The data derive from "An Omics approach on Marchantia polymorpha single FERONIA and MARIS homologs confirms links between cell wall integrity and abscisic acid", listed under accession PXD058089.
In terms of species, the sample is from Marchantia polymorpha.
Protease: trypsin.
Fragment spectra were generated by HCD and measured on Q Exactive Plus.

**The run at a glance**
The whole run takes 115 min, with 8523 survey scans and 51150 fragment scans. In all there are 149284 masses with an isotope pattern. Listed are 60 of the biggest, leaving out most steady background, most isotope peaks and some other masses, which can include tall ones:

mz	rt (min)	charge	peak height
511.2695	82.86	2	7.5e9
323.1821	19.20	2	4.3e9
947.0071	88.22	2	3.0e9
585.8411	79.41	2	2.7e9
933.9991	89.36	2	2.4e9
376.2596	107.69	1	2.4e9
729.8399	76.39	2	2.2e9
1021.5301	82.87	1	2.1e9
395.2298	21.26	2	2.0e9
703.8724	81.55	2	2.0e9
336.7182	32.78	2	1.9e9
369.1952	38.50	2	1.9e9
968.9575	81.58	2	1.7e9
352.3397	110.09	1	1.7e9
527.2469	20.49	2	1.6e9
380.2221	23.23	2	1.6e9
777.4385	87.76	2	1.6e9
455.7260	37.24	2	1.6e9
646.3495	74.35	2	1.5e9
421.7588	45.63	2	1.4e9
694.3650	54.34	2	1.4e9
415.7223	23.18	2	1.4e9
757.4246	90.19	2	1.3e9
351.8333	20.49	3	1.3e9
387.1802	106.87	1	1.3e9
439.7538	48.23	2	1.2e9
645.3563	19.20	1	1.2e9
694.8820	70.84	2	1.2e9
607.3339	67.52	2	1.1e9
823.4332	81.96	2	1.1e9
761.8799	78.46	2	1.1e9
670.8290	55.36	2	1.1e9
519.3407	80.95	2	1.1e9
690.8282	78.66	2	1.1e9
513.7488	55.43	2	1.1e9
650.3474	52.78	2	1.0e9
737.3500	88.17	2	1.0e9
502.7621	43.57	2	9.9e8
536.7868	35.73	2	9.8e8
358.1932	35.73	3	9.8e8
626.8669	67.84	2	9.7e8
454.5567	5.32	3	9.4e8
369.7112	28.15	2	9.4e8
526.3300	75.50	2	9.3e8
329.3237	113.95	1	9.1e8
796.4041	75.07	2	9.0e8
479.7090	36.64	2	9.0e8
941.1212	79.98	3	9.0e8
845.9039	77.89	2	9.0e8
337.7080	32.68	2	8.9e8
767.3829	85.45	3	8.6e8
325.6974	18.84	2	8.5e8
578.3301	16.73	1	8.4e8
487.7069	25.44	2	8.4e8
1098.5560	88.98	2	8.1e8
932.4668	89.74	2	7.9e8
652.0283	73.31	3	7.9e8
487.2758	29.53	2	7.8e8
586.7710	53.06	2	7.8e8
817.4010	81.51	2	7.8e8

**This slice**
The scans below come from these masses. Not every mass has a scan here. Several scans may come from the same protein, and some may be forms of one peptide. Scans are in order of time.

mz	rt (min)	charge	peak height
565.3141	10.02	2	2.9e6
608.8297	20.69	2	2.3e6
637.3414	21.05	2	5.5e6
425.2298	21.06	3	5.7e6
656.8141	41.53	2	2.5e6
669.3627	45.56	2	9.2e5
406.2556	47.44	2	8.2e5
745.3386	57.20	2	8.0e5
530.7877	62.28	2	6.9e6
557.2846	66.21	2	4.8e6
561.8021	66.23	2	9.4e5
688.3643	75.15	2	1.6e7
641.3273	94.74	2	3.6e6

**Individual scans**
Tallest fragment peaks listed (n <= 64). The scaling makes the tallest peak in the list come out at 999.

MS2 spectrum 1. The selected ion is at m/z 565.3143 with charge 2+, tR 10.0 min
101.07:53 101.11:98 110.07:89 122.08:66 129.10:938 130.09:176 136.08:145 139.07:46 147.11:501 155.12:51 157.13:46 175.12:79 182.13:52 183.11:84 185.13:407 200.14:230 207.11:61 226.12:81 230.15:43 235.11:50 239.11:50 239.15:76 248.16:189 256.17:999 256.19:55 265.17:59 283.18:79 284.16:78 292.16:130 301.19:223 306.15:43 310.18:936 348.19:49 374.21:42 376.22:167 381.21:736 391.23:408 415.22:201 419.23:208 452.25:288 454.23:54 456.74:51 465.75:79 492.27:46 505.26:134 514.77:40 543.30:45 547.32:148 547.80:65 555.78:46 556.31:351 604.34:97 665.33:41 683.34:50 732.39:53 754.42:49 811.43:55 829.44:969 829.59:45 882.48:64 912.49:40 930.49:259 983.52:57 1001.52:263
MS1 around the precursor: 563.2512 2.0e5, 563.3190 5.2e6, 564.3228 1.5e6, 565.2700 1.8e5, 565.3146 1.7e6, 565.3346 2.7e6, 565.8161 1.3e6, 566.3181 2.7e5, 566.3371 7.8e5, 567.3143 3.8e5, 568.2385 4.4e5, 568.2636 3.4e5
Putative peptide: no reliable match

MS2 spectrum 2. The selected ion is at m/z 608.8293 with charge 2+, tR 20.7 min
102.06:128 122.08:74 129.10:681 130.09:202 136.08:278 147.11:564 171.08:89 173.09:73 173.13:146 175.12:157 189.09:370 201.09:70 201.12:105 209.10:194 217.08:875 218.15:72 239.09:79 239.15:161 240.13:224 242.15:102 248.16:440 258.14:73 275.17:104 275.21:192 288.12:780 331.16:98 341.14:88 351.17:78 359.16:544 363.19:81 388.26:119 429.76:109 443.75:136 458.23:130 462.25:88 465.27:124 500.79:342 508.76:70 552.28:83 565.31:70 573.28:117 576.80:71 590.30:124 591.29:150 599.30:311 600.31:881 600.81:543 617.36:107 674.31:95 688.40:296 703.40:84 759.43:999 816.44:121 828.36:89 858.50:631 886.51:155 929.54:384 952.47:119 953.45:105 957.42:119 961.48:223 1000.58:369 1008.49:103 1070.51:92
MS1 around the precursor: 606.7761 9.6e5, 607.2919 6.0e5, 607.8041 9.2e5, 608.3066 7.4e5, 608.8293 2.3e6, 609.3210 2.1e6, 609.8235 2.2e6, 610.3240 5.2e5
Putative peptide: SEAAVAANVEKK (firm)
From: tRNA-binding domain-containing protein (AXG93_2079s1140, A0A176VUW3)
Explained peaks:
- 102.06: imm E
- 129.10: y1-H2O
- 130.09: y1-NH3
- 147.11: y1
- 173.09: int. EA-CO
- 189.09: a2
- 201.09: int. EA
- 217.08: b2
- 240.13: int. EK-H2O
- 242.15: int. AAV
- 258.14: int. EK
- 275.21: y2
- 288.12: b3
- 331.16: a4
- 341.14: b4-H2O
- 359.16: b4
- 429.76: y8^2+
- 458.23: b5
- 465.27: y9^2+
- 500.79: y10^2+
- 565.31: y11^2+
- 600.31: p-NH3^2+
- 617.36: y5
- 688.40: y6
- 759.43: y7
- 858.50: y8
- 929.54: y9
- 1000.58: y10

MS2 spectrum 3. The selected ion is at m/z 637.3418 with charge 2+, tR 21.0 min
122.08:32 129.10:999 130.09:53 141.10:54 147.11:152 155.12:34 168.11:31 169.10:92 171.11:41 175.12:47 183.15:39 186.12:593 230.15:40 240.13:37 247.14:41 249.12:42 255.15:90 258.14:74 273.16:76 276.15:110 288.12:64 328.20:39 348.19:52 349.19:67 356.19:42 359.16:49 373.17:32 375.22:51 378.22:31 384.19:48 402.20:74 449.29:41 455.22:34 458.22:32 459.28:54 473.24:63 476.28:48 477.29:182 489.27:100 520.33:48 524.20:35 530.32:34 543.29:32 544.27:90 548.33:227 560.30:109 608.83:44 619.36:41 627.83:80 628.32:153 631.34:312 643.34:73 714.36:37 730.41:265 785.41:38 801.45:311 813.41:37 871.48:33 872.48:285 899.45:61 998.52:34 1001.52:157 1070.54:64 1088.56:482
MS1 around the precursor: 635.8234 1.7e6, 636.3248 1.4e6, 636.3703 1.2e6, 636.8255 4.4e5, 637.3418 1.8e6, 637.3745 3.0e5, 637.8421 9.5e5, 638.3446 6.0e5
Putative peptide: GKSEAAVAANVEK (firm)
From: tRNA-binding domain-containing protein (AXG93_2079s1140, A0A176VUW3)
Explained peaks:
- 129.10: y1-H2O
- 130.09: y1-NH3
- 147.11: y1
- 168.11: b2-H2O
- 169.10: b2-NH3
- 171.11: int. AV
- 186.12: b2
- 255.15: b3-H2O
- 258.14: y2-H2O
- 273.16: b3
- 276.15: y2
- 288.12: int. SEA
- 356.19: int. VAAN
- 359.16: int. SEAA
- 375.22: y3
- 384.19: b4-H2O
- 402.20: b4
- 455.22: b5-H2O
- 473.24: b5
- 489.27: y4
- 544.27: b6
- 560.30: y5
- 608.83: y12^2+
- 631.34: y6
- 643.34: b7
- 730.41: y7
- 785.41: b9
- 801.45: y8
- 872.48: y9
- 899.45: b10
- 998.52: b11
- 1001.52: y10
- 1070.54: y11-H2O
- 1088.56: y11

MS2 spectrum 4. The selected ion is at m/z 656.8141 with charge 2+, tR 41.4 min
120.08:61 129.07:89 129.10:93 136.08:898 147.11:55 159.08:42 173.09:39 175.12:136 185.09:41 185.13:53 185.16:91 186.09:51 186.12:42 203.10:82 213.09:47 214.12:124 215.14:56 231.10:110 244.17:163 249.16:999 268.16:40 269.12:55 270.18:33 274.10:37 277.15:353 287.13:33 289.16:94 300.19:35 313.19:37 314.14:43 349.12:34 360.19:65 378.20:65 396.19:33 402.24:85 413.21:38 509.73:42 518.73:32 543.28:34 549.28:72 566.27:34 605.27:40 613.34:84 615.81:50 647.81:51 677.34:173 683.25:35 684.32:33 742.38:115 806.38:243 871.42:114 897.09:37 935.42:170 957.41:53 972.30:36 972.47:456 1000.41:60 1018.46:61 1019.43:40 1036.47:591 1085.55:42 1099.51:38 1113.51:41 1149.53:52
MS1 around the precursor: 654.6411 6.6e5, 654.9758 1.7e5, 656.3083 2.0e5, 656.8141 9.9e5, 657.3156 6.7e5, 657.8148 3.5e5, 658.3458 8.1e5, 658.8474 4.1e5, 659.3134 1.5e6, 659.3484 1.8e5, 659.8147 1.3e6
Putative peptide: YLTEEQM[Oxidation]LNR (firm)
From: tRNA-binding domain-containing protein (AXG93_2079s1140, A0A176VUW3)
Explained peaks:
- 136.08: imm Y
- 175.12: y1
- 203.10: int. TE-CO
- 213.09: int. TE-H2O
- 215.14: int. LT
- 231.10: int. TE
- 249.16: a2
- 277.15: b2
- 289.16: y2
- 360.19: b3-H2O
- 378.20: b3
- 402.24: y3
- 509.73: y8-H2O^2+
- 518.73: y8^2+
- 549.28: y4
- 566.27: y9-H2O^2+
- 613.34: y5-CH4SO
- 647.81: p-H2O^2+
- 677.34: y5
- 742.38: y6-CH4SO
- 806.38: y6
- 871.42: y7-CH4SO
- 935.42: y7
- 972.47: y8-CH4SO
- 1018.46: y8-H2O
- 1019.43: y8-NH3
- 1036.47: y8
- 1085.55: y9-CH4SO

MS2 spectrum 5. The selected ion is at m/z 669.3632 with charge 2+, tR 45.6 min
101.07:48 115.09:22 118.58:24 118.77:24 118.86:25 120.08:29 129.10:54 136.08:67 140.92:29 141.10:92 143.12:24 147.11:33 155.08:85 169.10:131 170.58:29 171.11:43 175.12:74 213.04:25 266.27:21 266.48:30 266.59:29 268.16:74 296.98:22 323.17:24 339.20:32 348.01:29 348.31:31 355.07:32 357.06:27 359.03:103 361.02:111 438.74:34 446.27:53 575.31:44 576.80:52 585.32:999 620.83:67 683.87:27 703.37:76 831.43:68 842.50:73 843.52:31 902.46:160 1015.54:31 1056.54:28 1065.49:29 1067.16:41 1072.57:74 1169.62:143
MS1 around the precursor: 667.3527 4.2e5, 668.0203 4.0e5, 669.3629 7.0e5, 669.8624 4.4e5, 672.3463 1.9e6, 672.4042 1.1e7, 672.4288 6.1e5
Putative peptide: PAPGLAQQEGTLR (firm)
From: Uncharacterized protein (AXG93_4905s1130, A0A176VJ22)
Explained peaks:
- 101.07: imm Q
- 141.10: a2
- 143.12: int. GL-CO
- 155.08: int. PG
- 169.10: b2
- 171.11: int. GL
- 175.12: y1
- 268.16: int. PGL
- 323.17: b4
- 339.20: int. APGL
- 446.27: y4
- 575.31: y5
- 576.80: y11-NH3^2+
- 585.32: y11^2+
- 620.83: y12^2+
- 703.37: y6
- 831.43: y7
- 902.46: y8
- 1015.54: y9
- 1072.57: y10
- 1169.62: y11

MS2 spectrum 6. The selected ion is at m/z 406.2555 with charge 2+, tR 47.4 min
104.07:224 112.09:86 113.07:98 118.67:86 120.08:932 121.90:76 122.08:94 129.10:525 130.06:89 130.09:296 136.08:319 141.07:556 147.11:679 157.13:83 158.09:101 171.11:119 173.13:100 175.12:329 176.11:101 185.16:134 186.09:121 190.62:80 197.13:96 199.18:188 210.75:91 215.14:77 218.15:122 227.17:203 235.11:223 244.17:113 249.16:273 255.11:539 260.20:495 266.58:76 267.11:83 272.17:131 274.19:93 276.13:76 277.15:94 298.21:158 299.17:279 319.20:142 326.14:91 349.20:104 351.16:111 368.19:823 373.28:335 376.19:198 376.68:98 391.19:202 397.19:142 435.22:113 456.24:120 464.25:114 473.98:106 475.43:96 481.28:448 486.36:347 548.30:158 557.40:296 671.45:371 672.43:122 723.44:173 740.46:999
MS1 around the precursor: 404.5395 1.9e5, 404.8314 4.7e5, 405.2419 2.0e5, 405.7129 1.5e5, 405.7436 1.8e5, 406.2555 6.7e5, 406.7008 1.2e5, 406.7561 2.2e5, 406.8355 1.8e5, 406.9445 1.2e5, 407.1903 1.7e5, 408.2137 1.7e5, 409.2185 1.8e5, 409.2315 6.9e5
Putative peptide: no reliable match

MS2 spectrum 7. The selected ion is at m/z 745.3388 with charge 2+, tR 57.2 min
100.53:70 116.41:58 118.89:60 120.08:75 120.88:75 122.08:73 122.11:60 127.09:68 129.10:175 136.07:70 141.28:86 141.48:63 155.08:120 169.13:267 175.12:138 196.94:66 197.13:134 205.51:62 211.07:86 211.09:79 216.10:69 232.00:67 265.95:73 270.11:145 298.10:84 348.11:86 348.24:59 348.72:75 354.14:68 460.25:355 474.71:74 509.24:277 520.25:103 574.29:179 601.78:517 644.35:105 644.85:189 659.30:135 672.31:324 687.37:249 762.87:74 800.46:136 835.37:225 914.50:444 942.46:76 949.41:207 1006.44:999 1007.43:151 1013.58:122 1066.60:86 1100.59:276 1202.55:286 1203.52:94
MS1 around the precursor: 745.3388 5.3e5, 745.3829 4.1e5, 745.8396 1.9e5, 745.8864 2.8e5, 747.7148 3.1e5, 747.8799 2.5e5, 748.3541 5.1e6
Putative peptide: ATDPVGNYYGYGGR (firm)
From: Fe2OG dioxygenase domain-containing protein (AXG93_2446s1220, A0A176W6M5)
Explained peaks:
- 136.07: imm Y
- 155.08: b2-H2O
- 169.13: int. PV-CO
- 175.12: y1
- 197.13: int. PV
- 270.11: b3-H2O
- 509.24: y5
- 601.78: y11^2+
- 659.30: y12^2+
- 672.31: y6
- 835.37: y7
- 949.41: y8
- 1006.44: y9
- 1202.55: y11
Apparently also in the isolation window: SSSGASVNILNPSTR (2+), giving y4 460.25, y5 574.29, y6 687.37, y7 800.46, y8 914.50, y9 1013.58

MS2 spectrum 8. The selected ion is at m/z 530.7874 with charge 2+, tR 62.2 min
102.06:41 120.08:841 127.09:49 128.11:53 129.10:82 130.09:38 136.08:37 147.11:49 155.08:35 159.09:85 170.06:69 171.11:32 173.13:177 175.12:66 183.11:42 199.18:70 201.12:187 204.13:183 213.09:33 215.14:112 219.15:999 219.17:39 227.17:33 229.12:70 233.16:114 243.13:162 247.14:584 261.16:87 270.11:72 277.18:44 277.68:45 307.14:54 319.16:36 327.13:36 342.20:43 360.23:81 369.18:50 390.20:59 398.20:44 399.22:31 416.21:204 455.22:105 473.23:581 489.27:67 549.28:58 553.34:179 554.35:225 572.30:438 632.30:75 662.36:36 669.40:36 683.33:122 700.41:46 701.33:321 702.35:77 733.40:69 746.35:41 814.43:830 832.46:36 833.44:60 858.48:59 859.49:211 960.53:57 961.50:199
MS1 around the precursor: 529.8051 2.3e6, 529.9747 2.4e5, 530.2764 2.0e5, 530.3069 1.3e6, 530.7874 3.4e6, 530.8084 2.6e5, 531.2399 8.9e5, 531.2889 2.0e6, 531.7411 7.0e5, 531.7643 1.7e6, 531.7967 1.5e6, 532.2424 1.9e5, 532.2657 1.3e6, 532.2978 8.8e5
Putative peptide: VFLEVGPDGK (firm)
From: Uncharacterized protein (Mp_3g10100, A0AAF6AZ95)
Explained peaks:
- 102.06: imm E
- 120.08: imm F
- 127.09: int. GP-CO
- 129.10: y1-H2O
- 130.09: y1-NH3
- 147.11: y1
- 155.08: int. GP
- 201.12: int. EV-CO
- 204.13: y2
- 213.09: int. PD
- 215.14: int. LE-CO
- 219.15: a2
- 229.12: int. EV
- 233.16: int. FL-CO
- 243.13: int. LE
- 247.14: b2
- 261.16: int. FL
- 270.11: int. GPD
- 319.16: y3
- 327.13: int. GPDG
- 342.20: int. LEV
- 360.23: b3
- 369.18: int. VGPD
- 390.20: int. FLE
- 398.20: y4-H2O
- 399.22: int. LEVG
- 416.21: y4
- 455.22: y5-H2O
- 473.23: y5
- 489.27: b4
- 572.30: y6
- 683.33: y7-H2O
- 814.43: y8
- 961.50: y9

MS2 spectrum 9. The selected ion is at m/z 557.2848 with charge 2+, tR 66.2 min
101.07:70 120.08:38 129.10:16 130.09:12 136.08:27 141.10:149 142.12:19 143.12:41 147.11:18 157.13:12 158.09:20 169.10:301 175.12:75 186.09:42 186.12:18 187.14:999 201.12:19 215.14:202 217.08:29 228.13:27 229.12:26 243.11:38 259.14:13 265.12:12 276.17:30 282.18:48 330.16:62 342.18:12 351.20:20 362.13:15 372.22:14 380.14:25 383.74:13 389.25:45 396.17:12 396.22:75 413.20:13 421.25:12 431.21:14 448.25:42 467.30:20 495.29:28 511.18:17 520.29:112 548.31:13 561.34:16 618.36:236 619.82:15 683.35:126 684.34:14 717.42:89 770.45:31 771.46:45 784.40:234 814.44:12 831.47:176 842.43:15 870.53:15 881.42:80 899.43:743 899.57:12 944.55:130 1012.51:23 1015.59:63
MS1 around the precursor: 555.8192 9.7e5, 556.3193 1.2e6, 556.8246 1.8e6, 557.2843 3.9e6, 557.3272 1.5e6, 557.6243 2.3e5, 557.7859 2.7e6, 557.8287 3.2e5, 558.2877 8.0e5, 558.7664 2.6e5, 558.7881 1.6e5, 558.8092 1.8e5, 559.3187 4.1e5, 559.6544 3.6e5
Putative peptide: TLDTYMLTR (firm)
From: tRNA-binding domain-containing protein (AXG93_2079s1140, A0A176VUW3)
Explained peaks:
- 136.08: imm Y
- 158.09: y1-NH3
- 175.12: y1
- 187.14: a2
- 201.12: int. LD-CO
- 215.14: b2
- 217.08: int. DT
- 229.12: int. LD
- 259.14: y2-NH3
- 265.12: int. TY
- 276.17: y2
- 330.16: b3
- 342.18: y5^2+
- 362.13: int. DTY-H2O
- 372.22: y3-NH3
- 380.14: int. DTY
- 389.25: y3
- 413.20: b4-H2O
- 431.21: b4
- 511.18: int. DTYM
- 520.29: y4
- 683.35: y5
- 784.40: y6
- 881.42: y7-H2O
- 899.43: y7
- 1012.51: y8

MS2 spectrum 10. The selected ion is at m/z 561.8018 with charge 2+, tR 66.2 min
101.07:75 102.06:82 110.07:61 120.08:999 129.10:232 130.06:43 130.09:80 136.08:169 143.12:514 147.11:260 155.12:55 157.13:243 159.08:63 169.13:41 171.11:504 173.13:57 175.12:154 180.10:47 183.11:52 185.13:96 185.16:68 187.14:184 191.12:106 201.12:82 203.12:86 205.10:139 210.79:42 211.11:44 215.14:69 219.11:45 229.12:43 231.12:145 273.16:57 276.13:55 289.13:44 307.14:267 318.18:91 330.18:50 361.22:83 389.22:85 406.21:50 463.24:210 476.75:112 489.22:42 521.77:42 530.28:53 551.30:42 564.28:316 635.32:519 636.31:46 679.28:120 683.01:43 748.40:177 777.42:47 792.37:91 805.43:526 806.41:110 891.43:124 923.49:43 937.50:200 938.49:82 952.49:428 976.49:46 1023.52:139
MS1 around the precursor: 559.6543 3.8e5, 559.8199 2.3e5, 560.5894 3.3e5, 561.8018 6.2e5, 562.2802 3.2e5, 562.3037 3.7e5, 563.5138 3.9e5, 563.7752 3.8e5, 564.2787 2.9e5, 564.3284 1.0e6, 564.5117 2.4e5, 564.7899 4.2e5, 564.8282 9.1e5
Putative peptide: VAFGLATGVC[Carbamidomethyl]K (firm)
From: Uncharacterized protein (AXG93_4346s1170, A0A176WUA7)
Explained peaks:
- 120.08: imm F
- 129.10: y1-H2O
- 130.09: y1-NH3
- 143.12: a2
- 147.11: y1
- 157.13: int. LA-CO
- 159.08: int. TG
- 171.11: b2
- 185.13: int. LA
- 191.12: int. AF-CO
- 205.10: int. FG
- 219.11: int. AF
- 276.13: int. AFG
- 289.13: y2-H2O
- 307.14: y2
- 318.18: b3
- 389.22: int. AFGL
- 406.21: y3
- 463.24: y4
- 476.75: y9^2+
- 564.28: y5
- 635.32: y6
- 748.40: y7
- 805.43: y8
- 952.49: y9
- 976.49: b10
- 1023.52: y10

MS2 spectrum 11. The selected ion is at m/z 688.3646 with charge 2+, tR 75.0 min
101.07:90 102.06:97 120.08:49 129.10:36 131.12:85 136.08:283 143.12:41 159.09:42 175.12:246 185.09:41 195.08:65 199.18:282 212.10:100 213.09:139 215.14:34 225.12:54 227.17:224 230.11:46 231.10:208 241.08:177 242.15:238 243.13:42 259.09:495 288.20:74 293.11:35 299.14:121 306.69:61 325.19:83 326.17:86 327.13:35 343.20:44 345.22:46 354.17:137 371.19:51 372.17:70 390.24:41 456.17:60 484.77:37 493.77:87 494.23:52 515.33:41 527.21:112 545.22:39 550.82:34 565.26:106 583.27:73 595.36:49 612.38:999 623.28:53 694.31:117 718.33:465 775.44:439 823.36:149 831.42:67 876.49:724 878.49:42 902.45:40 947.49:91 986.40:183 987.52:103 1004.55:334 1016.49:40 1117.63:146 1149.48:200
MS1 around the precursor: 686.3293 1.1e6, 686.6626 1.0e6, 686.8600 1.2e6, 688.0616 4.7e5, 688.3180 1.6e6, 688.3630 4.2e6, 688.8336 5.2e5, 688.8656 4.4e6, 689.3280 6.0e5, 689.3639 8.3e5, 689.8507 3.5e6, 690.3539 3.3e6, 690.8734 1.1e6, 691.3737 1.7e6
Putative peptide: EELQTYPNLLR (firm)
From: tRNA-binding domain-containing protein (AXG93_2079s1140, A0A176VUW3)
Explained peaks:
- 101.07: imm Q
- 102.06: a1
- 136.08: imm Y
- 175.12: y1
- 199.18: int. LL-CO
- 212.10: int. PN
- 215.14: int. EL-CO
- 225.12: int. EL-H2O
- 227.17: int. LL
- 230.11: int. QT
- 231.10: a2
- 241.08: b2-H2O
- 242.15: int. LQ
- 243.13: int. EL
- 259.09: b2
- 288.20: y2
- 306.69: y5^2+
- 325.19: int. PNL
- 343.20: int. LQT
- 354.17: b3-H2O
- 371.19: int. ELQ
- 372.17: b3
- 493.77: y8-H2O^2+
- 515.33: y4
- 583.27: b5-H2O
- 595.36: y5-NH3
- 612.38: y5
- 775.44: y6
- 876.49: y7
- 987.52: y8-NH3
- 1004.55: y8
- 1117.63: y9

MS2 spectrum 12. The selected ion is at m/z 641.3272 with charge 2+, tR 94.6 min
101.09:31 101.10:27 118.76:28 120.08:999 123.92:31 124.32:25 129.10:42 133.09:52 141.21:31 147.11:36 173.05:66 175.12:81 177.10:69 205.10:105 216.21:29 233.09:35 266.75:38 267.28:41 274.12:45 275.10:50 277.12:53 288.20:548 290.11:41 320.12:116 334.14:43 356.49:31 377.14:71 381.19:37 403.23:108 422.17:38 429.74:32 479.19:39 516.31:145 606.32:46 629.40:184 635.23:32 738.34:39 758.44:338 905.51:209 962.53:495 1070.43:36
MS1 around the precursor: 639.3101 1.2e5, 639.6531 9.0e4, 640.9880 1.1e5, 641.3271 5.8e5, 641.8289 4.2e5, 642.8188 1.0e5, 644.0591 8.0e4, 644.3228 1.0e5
Putative peptide: DGFGFEILDIR (firm)
From: tRNA-binding domain-containing protein (AXG93_2079s1140, A0A176VUW3)
Explained peaks:
- 120.08: imm F
- 173.05: b2
- 175.12: y1
- 177.10: int. GF-CO
- 205.10: int. GF
- 277.12: int. FE
- 288.20: y2
- 320.12: b3
- 334.14: int. GFE
- 377.14: b4
- 403.23: y3
- 516.31: y4
- 629.40: y5
- 758.44: y6
- 905.51: y7
- 962.53: y8

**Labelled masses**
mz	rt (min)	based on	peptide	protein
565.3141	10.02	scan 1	not assigned	-
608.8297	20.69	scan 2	SEAAVAANVEKK	tRNA-binding domain-containing protein (A0A176VUW3)
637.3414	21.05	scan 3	GKSEAAVAANVEK	tRNA-binding domain-containing protein (A0A176VUW3)
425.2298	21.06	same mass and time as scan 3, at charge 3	GKSEAAVAANVEK	tRNA-binding domain-containing protein (A0A176VUW3)
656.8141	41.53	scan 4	YLTEEQM[Oxidation]LNR	tRNA-binding domain-containing protein (A0A176VUW3)
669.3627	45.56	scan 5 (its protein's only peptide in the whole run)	PAPGLAQQEGTLR	Uncharacterized protein (A0A176VJ22) (rests on one peptide)
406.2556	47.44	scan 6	not assigned	-
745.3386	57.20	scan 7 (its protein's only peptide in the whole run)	ATDPVGNYYGYGGR	Fe2OG dioxygenase domain-containing protein (A0A176W6M5) (rests on one peptide)
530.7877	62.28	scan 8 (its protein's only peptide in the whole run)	VFLEVGPDGK	Uncharacterized protein (A0AAF6AZ95) (rests on one peptide)
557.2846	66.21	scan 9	TLDTYMLTR	tRNA-binding domain-containing protein (A0A176VUW3)
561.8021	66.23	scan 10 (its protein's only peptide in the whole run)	VAFGLATGVC[Carbamidomethyl]K	Uncharacterized protein (A0A176WUA7) (rests on one peptide)
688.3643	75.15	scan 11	EELQTYPNLLR	tRNA-binding domain-containing protein (A0A176VUW3)
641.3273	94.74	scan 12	DGFGFEILDIR	tRNA-binding domain-containing protein (A0A176VUW3)

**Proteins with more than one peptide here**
- Scans 2, 3, 4, 9, 11 and 12: 6 peptides of tRNA-binding domain-containing protein (AXG93_2079s1140, A0A176VUW3). These scans cover residues 88-96, 127-137, 222-235, 263-273 and 311-320 of its 947 residues.